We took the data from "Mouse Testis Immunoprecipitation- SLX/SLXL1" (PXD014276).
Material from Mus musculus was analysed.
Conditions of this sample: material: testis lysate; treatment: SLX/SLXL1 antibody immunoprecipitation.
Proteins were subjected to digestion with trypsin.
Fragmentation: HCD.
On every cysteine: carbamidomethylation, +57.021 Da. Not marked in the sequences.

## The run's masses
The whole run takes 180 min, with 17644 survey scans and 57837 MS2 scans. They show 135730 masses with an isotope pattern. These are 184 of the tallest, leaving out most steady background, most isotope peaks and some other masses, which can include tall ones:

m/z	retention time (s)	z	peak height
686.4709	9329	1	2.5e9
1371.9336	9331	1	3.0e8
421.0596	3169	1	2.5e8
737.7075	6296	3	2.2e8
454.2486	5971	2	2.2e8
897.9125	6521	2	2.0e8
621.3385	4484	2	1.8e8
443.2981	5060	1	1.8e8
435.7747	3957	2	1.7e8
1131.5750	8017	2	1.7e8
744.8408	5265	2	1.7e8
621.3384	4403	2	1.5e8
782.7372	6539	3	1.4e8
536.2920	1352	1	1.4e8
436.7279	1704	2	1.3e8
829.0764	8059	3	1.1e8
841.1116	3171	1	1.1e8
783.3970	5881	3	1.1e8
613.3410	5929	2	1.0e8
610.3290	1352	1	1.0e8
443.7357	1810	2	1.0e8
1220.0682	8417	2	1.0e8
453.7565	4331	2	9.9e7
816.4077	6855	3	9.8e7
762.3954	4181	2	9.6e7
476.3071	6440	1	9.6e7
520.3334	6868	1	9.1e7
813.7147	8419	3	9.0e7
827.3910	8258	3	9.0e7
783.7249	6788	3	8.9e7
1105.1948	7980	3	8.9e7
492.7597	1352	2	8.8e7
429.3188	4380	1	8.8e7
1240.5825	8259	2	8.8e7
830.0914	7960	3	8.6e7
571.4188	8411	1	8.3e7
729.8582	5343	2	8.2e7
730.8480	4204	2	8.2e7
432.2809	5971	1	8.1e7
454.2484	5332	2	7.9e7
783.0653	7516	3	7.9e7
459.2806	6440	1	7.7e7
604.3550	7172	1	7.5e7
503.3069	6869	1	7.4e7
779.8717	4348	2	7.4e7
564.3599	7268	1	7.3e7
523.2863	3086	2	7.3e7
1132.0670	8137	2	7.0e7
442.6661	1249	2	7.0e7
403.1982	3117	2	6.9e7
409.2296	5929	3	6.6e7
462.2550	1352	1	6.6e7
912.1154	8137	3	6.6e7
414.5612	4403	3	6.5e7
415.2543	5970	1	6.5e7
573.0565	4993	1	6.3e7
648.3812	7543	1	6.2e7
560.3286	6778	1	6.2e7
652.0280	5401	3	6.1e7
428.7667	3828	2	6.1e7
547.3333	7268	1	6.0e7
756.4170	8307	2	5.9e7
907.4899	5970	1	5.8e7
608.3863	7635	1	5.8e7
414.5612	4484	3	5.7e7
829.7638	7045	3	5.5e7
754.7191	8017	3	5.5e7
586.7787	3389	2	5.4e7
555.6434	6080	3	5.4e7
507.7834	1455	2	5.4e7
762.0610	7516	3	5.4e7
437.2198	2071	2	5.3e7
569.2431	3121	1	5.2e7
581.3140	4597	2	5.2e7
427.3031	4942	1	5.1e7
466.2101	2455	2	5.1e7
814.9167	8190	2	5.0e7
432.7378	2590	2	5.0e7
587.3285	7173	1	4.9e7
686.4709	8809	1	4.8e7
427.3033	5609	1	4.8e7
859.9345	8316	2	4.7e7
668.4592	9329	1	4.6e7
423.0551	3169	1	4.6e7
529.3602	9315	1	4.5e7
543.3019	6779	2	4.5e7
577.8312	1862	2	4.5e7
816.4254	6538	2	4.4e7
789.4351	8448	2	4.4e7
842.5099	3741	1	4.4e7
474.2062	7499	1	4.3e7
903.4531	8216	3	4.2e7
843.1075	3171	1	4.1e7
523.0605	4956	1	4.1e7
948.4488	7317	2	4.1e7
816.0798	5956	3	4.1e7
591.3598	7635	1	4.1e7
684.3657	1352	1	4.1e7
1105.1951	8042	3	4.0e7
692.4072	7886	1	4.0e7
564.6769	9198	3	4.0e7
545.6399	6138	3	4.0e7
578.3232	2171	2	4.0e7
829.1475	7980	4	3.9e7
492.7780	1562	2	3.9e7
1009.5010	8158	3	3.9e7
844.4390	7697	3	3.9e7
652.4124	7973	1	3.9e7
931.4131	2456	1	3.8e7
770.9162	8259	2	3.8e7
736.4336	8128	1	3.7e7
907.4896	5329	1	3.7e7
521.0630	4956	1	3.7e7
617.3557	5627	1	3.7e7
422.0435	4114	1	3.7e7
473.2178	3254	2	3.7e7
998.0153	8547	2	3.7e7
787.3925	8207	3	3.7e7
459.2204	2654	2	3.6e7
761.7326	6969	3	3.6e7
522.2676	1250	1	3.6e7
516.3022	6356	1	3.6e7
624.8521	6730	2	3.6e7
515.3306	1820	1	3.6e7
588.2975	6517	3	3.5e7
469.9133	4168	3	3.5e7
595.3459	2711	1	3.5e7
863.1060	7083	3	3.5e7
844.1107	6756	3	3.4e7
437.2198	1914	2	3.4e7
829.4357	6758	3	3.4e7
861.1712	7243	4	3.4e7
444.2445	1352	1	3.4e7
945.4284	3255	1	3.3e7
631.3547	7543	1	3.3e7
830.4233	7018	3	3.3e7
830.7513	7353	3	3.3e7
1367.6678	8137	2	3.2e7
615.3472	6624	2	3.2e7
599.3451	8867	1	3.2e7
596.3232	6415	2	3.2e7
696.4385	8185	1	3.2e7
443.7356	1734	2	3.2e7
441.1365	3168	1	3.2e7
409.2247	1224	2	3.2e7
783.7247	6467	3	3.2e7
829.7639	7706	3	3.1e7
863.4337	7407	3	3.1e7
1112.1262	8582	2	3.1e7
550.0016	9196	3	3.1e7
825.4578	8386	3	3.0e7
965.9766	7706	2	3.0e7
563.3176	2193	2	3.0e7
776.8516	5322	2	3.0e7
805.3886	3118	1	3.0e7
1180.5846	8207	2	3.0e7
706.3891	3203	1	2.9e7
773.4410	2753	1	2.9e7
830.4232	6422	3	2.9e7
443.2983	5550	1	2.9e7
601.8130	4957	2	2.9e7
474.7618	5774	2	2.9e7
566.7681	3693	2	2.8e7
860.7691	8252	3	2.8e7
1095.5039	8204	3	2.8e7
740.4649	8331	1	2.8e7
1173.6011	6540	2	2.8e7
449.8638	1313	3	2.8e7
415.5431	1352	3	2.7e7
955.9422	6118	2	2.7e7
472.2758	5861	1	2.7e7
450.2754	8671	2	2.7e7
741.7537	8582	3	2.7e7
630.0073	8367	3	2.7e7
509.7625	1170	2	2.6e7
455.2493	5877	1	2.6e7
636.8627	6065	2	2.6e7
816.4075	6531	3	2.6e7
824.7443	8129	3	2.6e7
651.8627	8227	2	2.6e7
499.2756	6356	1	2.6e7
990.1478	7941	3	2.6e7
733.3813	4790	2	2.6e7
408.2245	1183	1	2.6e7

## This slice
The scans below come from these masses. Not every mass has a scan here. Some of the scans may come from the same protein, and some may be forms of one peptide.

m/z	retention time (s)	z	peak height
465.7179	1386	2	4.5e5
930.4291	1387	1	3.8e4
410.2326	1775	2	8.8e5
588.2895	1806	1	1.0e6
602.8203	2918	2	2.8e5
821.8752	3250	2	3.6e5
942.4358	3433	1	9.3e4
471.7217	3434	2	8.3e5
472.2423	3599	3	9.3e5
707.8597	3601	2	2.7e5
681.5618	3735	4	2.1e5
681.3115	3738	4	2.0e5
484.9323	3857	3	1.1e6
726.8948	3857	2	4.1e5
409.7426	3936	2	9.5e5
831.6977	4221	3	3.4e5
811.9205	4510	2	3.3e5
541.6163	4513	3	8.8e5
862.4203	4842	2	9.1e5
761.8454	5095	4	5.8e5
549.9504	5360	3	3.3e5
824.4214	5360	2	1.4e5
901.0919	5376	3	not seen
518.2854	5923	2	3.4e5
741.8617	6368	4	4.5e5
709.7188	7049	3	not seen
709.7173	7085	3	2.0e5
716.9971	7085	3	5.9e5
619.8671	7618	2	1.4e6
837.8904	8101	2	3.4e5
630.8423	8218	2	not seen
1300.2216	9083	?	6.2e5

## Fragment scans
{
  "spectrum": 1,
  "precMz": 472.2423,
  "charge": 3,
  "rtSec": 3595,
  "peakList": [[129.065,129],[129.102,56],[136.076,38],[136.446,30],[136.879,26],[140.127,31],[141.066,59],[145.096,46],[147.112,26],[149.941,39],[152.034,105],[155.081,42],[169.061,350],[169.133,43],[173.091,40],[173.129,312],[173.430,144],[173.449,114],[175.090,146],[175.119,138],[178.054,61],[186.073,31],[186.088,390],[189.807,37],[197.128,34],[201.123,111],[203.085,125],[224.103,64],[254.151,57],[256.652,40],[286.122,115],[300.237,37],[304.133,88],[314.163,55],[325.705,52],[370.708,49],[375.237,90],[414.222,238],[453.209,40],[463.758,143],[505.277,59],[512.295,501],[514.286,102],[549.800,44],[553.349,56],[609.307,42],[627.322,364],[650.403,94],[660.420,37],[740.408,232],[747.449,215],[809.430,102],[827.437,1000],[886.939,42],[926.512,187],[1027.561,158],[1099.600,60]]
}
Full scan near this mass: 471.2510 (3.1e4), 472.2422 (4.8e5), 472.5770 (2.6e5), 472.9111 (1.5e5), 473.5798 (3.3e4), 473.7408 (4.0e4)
Sequences that fit: {"GQMATVSLDHTVR": 0.99}
From: WD repeat-containing protein 90 (Wdr90, Q6ZPG2)
Fragment ions:
827.437: y7
512.295: y4
186.088: b2
627.322: y5
169.061: b2-17
173.129: int. TV-28
414.222: y7^2+
740.408: y6
926.512: y8
1027.561: y9
175.090: int. MA-28
463.758: y8^2+
175.119: y1
203.085: int. MA
286.122: int. MAT-18
201.123: int. TV
809.430: y7-18
514.286: y9^2+
375.237: y3
304.133: int. MAT
505.277: y9-18^2+
314.163: y5^2+
370.708: y6^2+
145.096: int. AT-28
549.800: y10^2+
155.081: int. AT-18
609.307: y5-18
256.652: y4^2+
453.209: int. SLDH
173.091: int. AT

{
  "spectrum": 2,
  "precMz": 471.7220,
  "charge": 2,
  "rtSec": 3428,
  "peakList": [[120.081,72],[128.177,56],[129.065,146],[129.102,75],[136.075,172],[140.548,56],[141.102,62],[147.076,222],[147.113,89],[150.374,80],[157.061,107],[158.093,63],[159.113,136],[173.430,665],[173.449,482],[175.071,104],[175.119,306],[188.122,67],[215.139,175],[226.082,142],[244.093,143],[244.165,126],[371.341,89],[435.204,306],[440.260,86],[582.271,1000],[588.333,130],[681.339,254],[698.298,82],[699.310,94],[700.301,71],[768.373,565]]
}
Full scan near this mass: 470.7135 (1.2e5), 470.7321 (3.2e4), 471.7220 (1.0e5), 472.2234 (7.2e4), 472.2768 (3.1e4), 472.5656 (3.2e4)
Sequences that fit: {"SSSVFMER": 0.99}
From: WD repeat-containing protein 90 (Wdr90, Q6ZPG2)
Fragment ions:
582.271: y4
768.373: y6
175.119: y1
435.204: y3
681.339: y5
147.076: a2
244.093: b3-18
157.061: b2-18
175.071: b2
120.081: F immonium
158.093: y1-17

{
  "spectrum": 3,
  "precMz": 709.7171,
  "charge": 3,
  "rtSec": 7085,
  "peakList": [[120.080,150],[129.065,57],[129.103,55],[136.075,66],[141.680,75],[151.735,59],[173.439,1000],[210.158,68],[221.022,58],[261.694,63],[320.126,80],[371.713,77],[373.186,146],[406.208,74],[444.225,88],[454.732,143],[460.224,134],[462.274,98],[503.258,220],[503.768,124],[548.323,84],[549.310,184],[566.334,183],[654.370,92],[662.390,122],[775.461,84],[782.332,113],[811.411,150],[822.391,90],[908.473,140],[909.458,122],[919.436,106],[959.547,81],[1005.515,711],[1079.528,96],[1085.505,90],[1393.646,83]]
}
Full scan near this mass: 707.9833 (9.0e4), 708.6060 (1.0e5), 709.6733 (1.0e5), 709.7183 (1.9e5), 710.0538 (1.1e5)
Sequences that fit: {"QQVPIPFQALPPPLSSHDR": 0.60}
From: WD repeat-containing protein 90 (Wdr90, Q6ZPG2), if the peptide is right
Fragment ions:
1005.515: y9
503.258: y9^2+
549.310: b5-17
566.334: b5
811.411: y7
120.080: F immonium
373.186: int. PFQ
454.732: y8^2+
908.473: y8
444.225: int. PFQA
548.323: b5-18
406.208: y7^2+

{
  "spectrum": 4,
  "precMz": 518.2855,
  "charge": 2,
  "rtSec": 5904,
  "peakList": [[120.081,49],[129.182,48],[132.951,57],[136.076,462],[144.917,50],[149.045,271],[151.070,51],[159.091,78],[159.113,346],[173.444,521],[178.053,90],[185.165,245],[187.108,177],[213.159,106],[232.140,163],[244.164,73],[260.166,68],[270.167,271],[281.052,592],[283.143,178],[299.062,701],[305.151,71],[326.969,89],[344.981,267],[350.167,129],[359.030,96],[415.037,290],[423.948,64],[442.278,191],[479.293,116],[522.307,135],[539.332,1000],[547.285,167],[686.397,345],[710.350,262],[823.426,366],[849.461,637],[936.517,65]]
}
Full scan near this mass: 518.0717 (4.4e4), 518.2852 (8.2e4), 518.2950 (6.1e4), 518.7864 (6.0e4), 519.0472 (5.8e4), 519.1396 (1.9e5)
Sequences that fit: {"SVYFPPIGR": 0.99}
From: WD repeat-containing protein 90 (Wdr90, Q6ZPG2)
Fragment ions:
539.332: y5
849.461: y7
136.076: Y immonium
159.113: a2
686.397: y6
270.167: y5^2+
442.278: y4
187.108: b2
232.140: y2
522.307: y5-17
350.167: b3
120.081: F immonium
Probable second peptide in the scan: VLLYSLDGR [z=2] - b2 213.159, y5 547.285, y6 710.350, y7 823.426, y8 936.517

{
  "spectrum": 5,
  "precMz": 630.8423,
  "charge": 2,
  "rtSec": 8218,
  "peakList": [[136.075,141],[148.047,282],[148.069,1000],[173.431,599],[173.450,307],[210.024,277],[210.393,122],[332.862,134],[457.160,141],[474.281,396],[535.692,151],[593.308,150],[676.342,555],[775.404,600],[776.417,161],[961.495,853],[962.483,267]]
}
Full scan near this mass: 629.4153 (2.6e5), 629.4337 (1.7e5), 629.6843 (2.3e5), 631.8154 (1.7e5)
Sequences that fit: {"VSIWVSDWLR": 0.90}
From: WD repeat-containing protein 90 (Wdr90, Q6ZPG2)
Fragment ions:
961.495: y7
775.404: y6
676.342: y5
474.281: y3

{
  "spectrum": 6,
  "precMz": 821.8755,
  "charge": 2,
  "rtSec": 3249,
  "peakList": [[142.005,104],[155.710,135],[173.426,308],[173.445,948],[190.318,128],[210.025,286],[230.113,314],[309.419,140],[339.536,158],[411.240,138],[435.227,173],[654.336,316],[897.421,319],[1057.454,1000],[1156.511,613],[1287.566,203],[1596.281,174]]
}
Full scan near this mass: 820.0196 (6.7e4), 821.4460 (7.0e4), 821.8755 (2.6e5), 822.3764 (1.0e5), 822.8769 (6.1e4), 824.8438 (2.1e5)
Sequences that fit: {"VAANMVCQDGRPNPN": 0.90}
From: WD repeat-containing protein 90 (Wdr90, Q6ZPG2)
Fragment ions:
1057.454: y9
1156.511: y10
897.421: y8
654.336: y6
230.113: y2
1287.566: y11

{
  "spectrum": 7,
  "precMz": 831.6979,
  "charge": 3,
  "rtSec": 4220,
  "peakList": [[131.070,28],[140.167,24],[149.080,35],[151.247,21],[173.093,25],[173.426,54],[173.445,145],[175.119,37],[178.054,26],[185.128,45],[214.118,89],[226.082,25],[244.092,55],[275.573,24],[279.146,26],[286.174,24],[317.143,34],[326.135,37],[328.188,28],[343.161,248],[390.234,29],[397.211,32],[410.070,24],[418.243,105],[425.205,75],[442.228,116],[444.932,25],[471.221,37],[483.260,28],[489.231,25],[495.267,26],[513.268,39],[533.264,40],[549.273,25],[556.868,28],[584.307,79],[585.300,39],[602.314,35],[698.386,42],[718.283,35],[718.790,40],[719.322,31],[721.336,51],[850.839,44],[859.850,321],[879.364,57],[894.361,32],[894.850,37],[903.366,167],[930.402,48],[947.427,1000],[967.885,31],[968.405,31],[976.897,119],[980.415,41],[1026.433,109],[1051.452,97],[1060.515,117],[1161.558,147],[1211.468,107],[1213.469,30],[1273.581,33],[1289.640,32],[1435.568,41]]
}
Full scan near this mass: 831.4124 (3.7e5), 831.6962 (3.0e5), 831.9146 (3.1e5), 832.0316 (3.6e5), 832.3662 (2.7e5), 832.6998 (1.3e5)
Sequences that fit: {"VNEVVFSPGESHCATCGEDGSVR": 0.99}
From: WD repeat-containing protein 90 (Wdr90, Q6ZPG2)
Fragment ions:
859.850: y16^2+
343.161: b3
903.366: y17^2+
976.897: y18^2+
442.228: b4
1026.433: y19^2+
1211.468: y11
418.243: y4
1051.452: y10
214.118: b2
425.205: b4-17
879.364: y8
244.092: int. NE
850.839: y16-18^2+
1435.568: y13
980.415: y9
718.790: y13^2+ iso1
533.264: y5
175.119: y1
894.850: y17-17^2+
326.135: b3-17
718.283: y13^2+
894.361: y17-18^2+
967.885: y18-18^2+
719.322: y7
328.188: int. EVV
173.093: int. AT
226.082: int. NE-18

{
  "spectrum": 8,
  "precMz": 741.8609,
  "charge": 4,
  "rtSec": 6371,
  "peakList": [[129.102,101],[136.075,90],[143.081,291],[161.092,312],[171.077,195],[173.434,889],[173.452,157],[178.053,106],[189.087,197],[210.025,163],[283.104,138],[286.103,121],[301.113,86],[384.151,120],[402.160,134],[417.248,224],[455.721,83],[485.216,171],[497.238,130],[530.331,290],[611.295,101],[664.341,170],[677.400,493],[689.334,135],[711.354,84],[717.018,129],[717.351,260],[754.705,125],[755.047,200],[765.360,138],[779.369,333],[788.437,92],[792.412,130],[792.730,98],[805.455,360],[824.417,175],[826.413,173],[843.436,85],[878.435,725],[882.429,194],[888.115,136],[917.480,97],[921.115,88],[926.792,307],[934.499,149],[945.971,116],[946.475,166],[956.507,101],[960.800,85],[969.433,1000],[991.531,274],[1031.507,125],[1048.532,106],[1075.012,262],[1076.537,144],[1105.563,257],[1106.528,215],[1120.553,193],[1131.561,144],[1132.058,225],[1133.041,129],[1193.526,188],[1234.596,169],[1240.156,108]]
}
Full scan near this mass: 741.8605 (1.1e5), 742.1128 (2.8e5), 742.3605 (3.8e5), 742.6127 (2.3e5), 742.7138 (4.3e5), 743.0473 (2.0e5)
Sequences that fit: {"STDGQTILSGDKDGLVAISHPCTGMTFR": 0.90}
From: WD repeat-containing protein 90 (Wdr90, Q6ZPG2)
Fragment ions:
969.433: y8
161.092: a2
1075.012: y20^2+
717.351: y20^3+ iso1
1132.058: y21^2+ iso1
189.087: b2
171.077: b2-18
1193.526: y10
485.216: y8^2+
1131.561: y21^2+
689.334: y12^2+
792.412: y22^3+
717.018: y20^3+
1031.507: y19^2+
754.705: y21^3+
286.103: b3-18
611.295: y5
301.113: int. DGQ

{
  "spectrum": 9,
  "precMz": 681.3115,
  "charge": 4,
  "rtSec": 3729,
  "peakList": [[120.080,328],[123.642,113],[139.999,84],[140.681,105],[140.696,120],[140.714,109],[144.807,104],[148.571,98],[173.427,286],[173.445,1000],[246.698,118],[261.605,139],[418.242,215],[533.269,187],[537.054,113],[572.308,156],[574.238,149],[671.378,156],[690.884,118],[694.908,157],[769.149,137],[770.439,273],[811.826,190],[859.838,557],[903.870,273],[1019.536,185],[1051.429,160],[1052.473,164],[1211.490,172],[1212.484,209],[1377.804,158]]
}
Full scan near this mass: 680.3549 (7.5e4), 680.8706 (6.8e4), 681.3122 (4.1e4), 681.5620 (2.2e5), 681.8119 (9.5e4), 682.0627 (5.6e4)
Compared with scan 7, this peptide measures about 229.15 Da heavier. Shared peaks include scan 7's y4, y5, y10, y11 and y16^2+. Shifted by that mass: that scan's b3 to 572.308 (b5 here), b4 to 671.378 (b6 here).
Sequences that fit: {"TKVNEVVFSPGESHCATCGEDGSVR": 0.90}
From: WD repeat-containing protein 90 (Wdr90, Q6ZPG2)
Fragment ions:
859.838: y16^2+
120.080: F immonium
770.439: b7
418.242: y4
1212.484: y11 iso1
533.269: y5
1211.490: y11
1051.429: y10
671.378: b6
572.308: b5

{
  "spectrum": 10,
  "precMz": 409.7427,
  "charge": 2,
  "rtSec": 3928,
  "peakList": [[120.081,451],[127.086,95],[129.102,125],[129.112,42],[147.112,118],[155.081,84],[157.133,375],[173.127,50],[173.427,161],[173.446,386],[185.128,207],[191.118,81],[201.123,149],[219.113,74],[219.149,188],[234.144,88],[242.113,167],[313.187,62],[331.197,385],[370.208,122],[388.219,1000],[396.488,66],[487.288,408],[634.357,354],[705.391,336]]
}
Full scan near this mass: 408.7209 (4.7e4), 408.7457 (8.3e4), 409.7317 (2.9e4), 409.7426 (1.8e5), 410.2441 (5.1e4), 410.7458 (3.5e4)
Sequences that fit: {"LAFVGPSK": 0.99}
From: WD repeat-containing protein 90 (Wdr90, Q6ZPG2)
Fragment ions:
388.219: y4
120.081: F immonium
487.288: y5
331.197: y3
157.133: a2
634.357: y6
705.391: y7
185.128: b2
242.113: int. GPS
129.102: y1-18
370.208: y4-18
147.112: y1
127.086: int. GP-28
234.144: y2
155.081: int. GP
191.118: int. AF-28
219.113: int. AF
313.187: y3-18

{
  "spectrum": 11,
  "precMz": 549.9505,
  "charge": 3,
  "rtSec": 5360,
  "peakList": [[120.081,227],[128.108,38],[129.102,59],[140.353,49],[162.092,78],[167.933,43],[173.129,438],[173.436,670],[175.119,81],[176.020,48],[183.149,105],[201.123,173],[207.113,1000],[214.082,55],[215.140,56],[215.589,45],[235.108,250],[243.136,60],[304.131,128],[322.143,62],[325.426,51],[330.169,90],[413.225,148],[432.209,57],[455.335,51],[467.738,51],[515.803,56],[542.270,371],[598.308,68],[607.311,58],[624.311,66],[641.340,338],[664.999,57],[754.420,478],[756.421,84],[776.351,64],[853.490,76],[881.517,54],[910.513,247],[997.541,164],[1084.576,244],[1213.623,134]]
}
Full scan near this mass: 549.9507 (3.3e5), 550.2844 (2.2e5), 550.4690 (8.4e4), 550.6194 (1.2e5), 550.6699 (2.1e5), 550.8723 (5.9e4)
Sequences that fit: {"SFSLESSGVLVEHTR": 0.99}
From: WD repeat-containing protein 90 (Wdr90, Q6ZPG2)
Fragment ions:
207.113: y3^2+
754.420: y6
173.129: int. SL-28
542.270: y4
641.340: y5
235.108: b2
910.513: y8
1084.576: y10
120.081: F immonium
201.123: int. SL
997.541: y9
413.225: y3
1213.623: y11
304.131: b3-18
330.169: int. SLE
175.119: y1
853.490: y7
598.308: y11-18^2+
624.311: y5-17
322.143: b3
243.136: int. LE
607.311: y11^2+
215.140: int. LE-28

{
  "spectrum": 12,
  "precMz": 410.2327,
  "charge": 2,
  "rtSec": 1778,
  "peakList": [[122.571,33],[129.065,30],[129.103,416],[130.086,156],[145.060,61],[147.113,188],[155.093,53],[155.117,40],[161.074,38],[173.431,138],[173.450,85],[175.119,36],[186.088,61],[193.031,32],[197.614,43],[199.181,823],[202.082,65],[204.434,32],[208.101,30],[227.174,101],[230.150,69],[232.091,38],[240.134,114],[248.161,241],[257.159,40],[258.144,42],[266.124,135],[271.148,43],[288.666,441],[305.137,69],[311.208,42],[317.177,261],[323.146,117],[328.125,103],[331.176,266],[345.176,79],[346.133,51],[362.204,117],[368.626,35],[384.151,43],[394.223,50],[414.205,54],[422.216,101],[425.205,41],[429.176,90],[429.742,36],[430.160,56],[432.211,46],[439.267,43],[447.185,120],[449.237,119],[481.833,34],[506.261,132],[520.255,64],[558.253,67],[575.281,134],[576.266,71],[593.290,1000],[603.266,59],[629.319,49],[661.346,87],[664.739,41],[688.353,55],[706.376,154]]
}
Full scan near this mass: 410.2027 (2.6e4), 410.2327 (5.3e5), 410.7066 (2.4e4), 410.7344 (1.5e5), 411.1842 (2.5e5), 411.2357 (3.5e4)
Sequences that fit: {"LISGSNTK": 0.99}
From: WD repeat-containing protein 90 (Wdr90, Q6ZPG2)
Fragment ions:
593.290: y6
199.181: a2
129.103: y1-18
248.161: y2
147.113: y1
130.086: y1-17
706.376: y7
575.281: y6-18
506.261: y5
449.237: y4
362.204: y3
240.134: int. ISG-18
227.174: b2
345.176: y3-17
576.266: y6-17
230.150: y2-18
202.082: int. SN
145.060: int. SG
432.211: y4-17
258.144: int. ISG
232.091: int. SGS

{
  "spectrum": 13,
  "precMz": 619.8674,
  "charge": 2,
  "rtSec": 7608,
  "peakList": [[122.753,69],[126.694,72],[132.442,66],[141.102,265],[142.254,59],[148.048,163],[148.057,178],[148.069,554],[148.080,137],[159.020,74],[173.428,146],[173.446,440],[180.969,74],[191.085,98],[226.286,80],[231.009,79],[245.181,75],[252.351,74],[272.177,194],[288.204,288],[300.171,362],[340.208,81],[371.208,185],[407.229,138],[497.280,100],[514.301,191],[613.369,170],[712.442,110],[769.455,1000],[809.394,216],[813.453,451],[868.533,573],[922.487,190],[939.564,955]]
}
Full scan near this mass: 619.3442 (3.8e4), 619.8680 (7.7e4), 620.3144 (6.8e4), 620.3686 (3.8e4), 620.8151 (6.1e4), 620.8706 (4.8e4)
Sequences that fit: {"LWAVGVVPELR": 0.99}
From: WD repeat-containing protein 90 (Wdr90, Q6ZPG2)
Fragment ions:
769.455: y7
939.564: y9
868.533: y8
300.171: b2
288.204: y2
272.177: a2
514.301: y4
371.208: b3
613.369: y5
712.442: y6
497.280: y4-17

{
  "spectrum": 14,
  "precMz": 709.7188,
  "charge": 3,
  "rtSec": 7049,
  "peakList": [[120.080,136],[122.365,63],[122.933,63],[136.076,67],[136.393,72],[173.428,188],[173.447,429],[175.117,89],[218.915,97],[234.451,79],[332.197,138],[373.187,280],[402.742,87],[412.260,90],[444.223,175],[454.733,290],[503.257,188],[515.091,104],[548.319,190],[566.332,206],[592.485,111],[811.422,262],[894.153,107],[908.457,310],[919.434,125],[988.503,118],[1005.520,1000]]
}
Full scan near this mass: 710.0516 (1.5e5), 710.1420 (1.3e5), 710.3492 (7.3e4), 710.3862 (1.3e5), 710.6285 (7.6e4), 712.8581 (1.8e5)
Sequences that fit: {"QQVPIPFQALPPPLSSHDR": 0.90}
From: WD repeat-containing protein 90 (Wdr90, Q6ZPG2)
Fragment ions:
1005.520: y9
908.457: y8
454.733: y8^2+
373.187: int. PFQ
811.422: y7
566.332: b5
548.319: b5-18
503.257: y9^2+
444.223: int. PFQA
120.080: F immonium
988.503: y9-17
175.117: y1

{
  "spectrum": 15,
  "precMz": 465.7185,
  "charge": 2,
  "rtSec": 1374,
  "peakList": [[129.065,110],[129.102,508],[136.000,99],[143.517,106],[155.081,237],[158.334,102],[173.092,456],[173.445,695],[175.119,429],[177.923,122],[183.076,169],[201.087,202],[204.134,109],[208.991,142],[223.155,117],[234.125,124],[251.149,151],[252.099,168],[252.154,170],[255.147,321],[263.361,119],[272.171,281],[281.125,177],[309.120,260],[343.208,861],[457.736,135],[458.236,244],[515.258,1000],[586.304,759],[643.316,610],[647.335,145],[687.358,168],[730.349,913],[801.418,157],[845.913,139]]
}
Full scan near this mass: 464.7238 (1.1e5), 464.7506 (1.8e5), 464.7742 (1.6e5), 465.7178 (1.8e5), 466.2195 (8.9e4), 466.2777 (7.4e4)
Sequences that fit: {"EASGAGDAPR": 0.99}
From: WD repeat-containing protein 90 (Wdr90, Q6ZPG2)
Fragment ions:
515.258: y5
730.349: y8
343.208: y3
643.316: y7
173.092: a2
175.119: y1
255.147: y2-17
272.171: y2
458.236: y4
201.087: b2
183.076: b2-18
129.065: int. GA

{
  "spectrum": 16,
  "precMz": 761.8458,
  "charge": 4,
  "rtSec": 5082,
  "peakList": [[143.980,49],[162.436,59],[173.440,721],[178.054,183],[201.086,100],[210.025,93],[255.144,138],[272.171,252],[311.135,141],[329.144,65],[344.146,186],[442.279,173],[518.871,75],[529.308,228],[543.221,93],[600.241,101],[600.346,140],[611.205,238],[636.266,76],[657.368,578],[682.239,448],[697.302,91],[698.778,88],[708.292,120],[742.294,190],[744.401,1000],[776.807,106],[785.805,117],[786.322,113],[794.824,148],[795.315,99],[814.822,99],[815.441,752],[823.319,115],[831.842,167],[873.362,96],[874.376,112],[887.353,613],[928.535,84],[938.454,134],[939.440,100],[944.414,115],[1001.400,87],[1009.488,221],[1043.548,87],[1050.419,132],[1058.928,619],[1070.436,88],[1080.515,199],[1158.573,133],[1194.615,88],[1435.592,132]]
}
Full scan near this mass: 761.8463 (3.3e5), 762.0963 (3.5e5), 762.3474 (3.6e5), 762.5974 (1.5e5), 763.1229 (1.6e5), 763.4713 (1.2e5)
Sequences that fit: {"DGGDHEAPPGHEAGSSSGQLDDLASGASGLPR": 0.99}
From: WD repeat-containing protein 90 (Wdr90, Q6ZPG2)
Fragment ions:
744.401: y8
815.441: y9
1058.928: b22^2+
887.353: b19^2+
657.368: y7
682.239: b7
272.171: y2
611.205: b6
529.308: y5
742.294: b16-18^2+
344.146: int. LDD
442.279: y4
794.824: b17^2+
600.346: y6
255.144: y2-17
1158.573: y12
1050.419: b22-17^2+
785.805: b17-18^2+
823.319: b18^2+
600.241: b12^2+
201.086: int. EA
698.778: b15-18^2+
1070.436: b11
1043.548: y11
1001.400: b21^2+
928.535: y10

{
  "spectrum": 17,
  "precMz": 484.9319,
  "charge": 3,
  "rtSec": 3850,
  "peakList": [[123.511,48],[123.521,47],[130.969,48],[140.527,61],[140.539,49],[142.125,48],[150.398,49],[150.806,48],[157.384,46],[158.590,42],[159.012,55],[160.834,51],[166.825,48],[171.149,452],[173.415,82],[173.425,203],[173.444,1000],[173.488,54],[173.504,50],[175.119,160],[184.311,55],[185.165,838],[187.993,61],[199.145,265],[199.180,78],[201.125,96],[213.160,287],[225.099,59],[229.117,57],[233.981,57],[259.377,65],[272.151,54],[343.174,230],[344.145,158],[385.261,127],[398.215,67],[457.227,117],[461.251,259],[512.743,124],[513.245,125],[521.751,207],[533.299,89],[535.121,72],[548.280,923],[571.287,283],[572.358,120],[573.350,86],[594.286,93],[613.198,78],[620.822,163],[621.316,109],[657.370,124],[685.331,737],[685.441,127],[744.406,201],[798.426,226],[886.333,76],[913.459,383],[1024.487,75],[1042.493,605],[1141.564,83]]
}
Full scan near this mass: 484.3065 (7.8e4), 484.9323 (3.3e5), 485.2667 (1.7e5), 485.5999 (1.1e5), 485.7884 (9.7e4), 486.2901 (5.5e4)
Sequences that fit: {"LVVVEDLHSGTQR": 0.99}
From: WD repeat-containing protein 90 (Wdr90, Q6ZPG2)
Fragment ions:
548.280: y5
185.165: a2
685.331: y6
1042.493: y9
171.149: int. VV-28
913.459: y8
213.160: b2
571.287: y10^2+
199.145: int. VV
461.251: y4
343.174: y6^2+
798.426: y7
521.751: y9^2+
620.822: y11^2+
175.119: y1
344.145: int. VED
513.245: y9-17^2+
512.743: y9-18^2+
457.227: y8^2+
201.125: int. VE-28
1141.564: y10
1024.487: y9-18
225.099: int. HS
229.117: int. VE

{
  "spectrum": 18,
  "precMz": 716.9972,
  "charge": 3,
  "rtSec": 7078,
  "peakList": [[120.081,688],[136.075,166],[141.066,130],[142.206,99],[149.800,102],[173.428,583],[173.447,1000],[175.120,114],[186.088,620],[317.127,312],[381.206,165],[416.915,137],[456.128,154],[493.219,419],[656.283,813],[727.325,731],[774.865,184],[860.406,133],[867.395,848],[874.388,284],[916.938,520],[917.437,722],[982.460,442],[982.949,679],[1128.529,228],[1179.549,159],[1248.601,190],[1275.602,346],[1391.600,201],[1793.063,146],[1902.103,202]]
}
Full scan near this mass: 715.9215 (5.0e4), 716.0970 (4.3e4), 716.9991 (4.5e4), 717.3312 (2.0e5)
Sequences that fit: {"ANMVWRPDTGFFAYTCGR": 0.99}
From: WD repeat-containing protein 90 (Wdr90, Q6ZPG2)
Fragment ions:
867.395: y14^2+
656.283: y5
727.325: y6
917.437: y15^2+ iso1
120.081: F immonium
186.088: b2
916.938: y15^2+
982.460: y16^2+
493.219: y4
1275.602: b11
317.127: b3
874.388: y7
1128.529: b10
1391.600: y12
136.075: Y immonium
175.120: y1

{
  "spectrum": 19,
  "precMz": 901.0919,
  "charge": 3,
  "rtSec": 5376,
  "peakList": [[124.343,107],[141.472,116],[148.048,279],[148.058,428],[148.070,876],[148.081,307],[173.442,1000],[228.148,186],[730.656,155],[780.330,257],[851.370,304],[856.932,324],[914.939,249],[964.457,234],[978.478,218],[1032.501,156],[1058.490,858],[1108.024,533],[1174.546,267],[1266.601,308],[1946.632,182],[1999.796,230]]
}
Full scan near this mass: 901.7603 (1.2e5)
Sequences that fit: {"VAANMVCQDGRPNPNILAVSGDSCR": 0.90}
From: WD repeat-containing protein 90 (Wdr90, Q6ZPG2)
Fragment ions:
1058.490: y19^2+
1108.024: y20^2+
856.932: y16^2+
851.370: y8
1174.546: y11-17
780.330: y7
964.457: y9
978.478: y18^2+

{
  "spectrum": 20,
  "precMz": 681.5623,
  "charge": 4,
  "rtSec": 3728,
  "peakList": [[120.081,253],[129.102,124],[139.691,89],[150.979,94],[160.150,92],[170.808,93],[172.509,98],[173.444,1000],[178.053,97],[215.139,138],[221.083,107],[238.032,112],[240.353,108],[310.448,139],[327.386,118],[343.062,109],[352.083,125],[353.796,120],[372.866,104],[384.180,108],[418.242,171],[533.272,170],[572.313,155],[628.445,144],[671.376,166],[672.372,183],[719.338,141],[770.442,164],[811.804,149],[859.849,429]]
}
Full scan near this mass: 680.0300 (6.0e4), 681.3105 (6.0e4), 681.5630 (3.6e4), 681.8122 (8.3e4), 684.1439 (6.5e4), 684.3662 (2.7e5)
Sequences that fit: {"TKVNEVVFSPGESHCATCGEDGSVR via the M+1 peak": 0.90}
From: WD repeat-containing protein 90 (Wdr90, Q6ZPG2)
Fragment ions:
859.849: y16^2+
120.081: F immonium
418.242: y4
533.272: y5
671.376: b6
770.442: b7
572.313: b5
719.338: y7

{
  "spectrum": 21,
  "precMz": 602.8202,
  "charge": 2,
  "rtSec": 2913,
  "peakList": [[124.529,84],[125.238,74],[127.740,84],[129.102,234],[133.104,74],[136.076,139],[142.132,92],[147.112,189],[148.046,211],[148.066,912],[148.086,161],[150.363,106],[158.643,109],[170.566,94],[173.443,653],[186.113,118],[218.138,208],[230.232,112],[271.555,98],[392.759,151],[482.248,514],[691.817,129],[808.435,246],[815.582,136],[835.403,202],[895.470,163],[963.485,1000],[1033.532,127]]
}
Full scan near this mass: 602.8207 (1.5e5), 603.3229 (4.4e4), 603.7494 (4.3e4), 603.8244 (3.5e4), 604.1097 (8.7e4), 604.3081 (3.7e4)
Sequences that fit: {"AGLPTRPDSYK": 0.80}
From: WD repeat-containing protein 90 (Wdr90, Q6ZPG2), if the peptide is right
Fragment ions:
963.485: y8
482.248: y8^2+
808.435: b8
129.102: y1-18
147.112: y1
895.470: b9
136.076: Y immonium

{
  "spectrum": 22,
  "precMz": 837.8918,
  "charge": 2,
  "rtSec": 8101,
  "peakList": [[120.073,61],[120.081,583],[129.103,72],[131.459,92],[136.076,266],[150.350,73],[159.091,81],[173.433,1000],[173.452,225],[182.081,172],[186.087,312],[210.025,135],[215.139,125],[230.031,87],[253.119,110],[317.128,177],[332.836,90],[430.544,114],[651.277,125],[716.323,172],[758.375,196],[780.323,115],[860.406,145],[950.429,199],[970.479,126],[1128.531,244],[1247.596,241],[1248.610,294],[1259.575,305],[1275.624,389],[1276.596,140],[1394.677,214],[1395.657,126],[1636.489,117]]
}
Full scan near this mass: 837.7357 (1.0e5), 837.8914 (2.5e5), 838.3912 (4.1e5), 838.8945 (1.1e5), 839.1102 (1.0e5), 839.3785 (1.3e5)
Relative to scan 18, the neutral mass is about 474.20 Da lighter. Shared peaks include scan 18's b2, b3 and b10. Moved by the same mass: that scan's y5 to 182.081 (y1 here), y6 to 253.119 (y2 here).
Sequences that fit: {"ANMVWRPDTGFFAY": 0.99}
From: WD repeat-containing protein 90 (Wdr90, Q6ZPG2)
Fragment ions:
120.081: F immonium
186.087: b2
1259.575: y10
136.076: Y immonium
1128.531: b10
758.375: b6
317.128: b3
182.081: y1
253.119: y2
159.091: W immonium

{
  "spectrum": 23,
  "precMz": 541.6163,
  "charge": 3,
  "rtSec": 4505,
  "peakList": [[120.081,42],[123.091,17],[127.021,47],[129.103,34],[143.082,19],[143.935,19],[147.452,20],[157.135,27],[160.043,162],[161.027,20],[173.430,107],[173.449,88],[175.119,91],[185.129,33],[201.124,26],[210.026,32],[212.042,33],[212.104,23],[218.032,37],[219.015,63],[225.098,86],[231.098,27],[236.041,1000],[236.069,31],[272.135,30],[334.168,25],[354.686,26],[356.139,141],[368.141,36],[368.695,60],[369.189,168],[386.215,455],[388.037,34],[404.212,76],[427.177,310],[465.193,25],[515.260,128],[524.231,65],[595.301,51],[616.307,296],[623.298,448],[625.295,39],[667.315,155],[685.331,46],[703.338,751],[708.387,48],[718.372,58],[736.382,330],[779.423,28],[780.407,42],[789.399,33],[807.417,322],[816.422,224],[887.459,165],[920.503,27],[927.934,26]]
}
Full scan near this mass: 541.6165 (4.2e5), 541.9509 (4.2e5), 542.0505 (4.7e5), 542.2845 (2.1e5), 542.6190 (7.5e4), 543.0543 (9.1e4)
Sequences that fit: {"SHMAPVLALSTEPNR": 0.99}
From: WD repeat-containing protein 90 (Wdr90, Q6ZPG2)
Fragment ions:
703.338: y6
386.215: y3
623.298: b6
736.382: b7
807.417: b8
427.177: b4
616.307: y5
816.422: y7
369.189: y3-17
887.459: y8
356.139: b3
515.260: y4
175.119: y1
225.098: b2
404.212: b8^2+
524.231: b5
368.695: b7^2+
718.372: b7-18
595.301: a6
708.387: a7
685.331: y6-18
185.129: int. LA
272.135: y2-17
779.423: a8
157.135: int. LA-28
920.503: b9
231.098: int. TE
201.124: int. LS
212.104: int. PN

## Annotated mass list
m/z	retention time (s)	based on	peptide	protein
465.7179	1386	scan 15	EASGAGDAPR	Wdr90
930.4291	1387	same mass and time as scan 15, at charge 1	EASGAGDAPR	Wdr90
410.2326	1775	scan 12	LISGSNTK	Wdr90
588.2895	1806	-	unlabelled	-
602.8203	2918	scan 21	AGLPTRPDSYK (uncertain)	Wdr90, if the peptide is right
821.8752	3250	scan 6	VAANMVCQDGRPNPN	Wdr90
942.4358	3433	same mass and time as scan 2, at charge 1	SSSVFMER	Wdr90
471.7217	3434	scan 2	SSSVFMER	Wdr90
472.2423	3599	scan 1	GQMATVSLDHTVR	Wdr90
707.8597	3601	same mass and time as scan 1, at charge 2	GQMATVSLDHTVR	Wdr90
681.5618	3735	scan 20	TKVNEVVFSPGESHCATCGEDGSVR via the M+1 peak	Wdr90
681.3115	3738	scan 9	TKVNEVVFSPGESHCATCGEDGSVR	Wdr90
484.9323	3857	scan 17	LVVVEDLHSGTQR	Wdr90
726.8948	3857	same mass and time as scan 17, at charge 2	LVVVEDLHSGTQR	Wdr90
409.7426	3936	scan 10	LAFVGPSK	Wdr90
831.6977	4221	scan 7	VNEVVFSPGESHCATCGEDGSVR	Wdr90
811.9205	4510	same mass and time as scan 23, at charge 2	SHMAPVLALSTEPNR	Wdr90
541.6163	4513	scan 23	SHMAPVLALSTEPNR	Wdr90
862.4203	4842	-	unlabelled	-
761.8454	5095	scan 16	DGGDHEAPPGHEAGSSSGQLDDLASGASGLPR	Wdr90
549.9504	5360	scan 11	SFSLESSGVLVEHTR	Wdr90
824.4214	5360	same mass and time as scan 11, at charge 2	SFSLESSGVLVEHTR	Wdr90
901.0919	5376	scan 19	VAANMVCQDGRPNPNILAVSGDSCR	Wdr90
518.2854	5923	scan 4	SVYFPPIGR	Wdr90
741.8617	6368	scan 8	STDGQTILSGDKDGLVAISHPCTGMTFR	Wdr90
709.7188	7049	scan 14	QQVPIPFQALPPPLSSHDR	Wdr90
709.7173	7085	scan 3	QQVPIPFQALPPPLSSHDR (uncertain)	Wdr90, if the peptide is right
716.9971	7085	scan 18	ANMVWRPDTGFFAYTCGR	Wdr90
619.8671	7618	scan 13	LWAVGVVPELR	Wdr90
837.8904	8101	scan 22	ANMVWRPDTGFFAY	Wdr90
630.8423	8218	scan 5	VSIWVSDWLR	Wdr90
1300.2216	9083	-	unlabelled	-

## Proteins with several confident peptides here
- Scans 1, 2, 4, 5, 6, 7, 8, 9, 10, 11, 12, 13, 14, 15, 16, 17, 18, 19, 20, 22 and 23: 20 peptides of WD repeat-containing protein 90 (Wdr90, Q6ZPG2). These scans cover residues 760-787, 830-844, 885-917, 1067-1117, 1159-1168, 1221-1229, 1246-1276, 1478-1485, 1489-1499, 1507-1514, 1562-1586, 1660-1687 and 1727-1736 of its 1874 residues. Scans 3 and 21 may belong here too.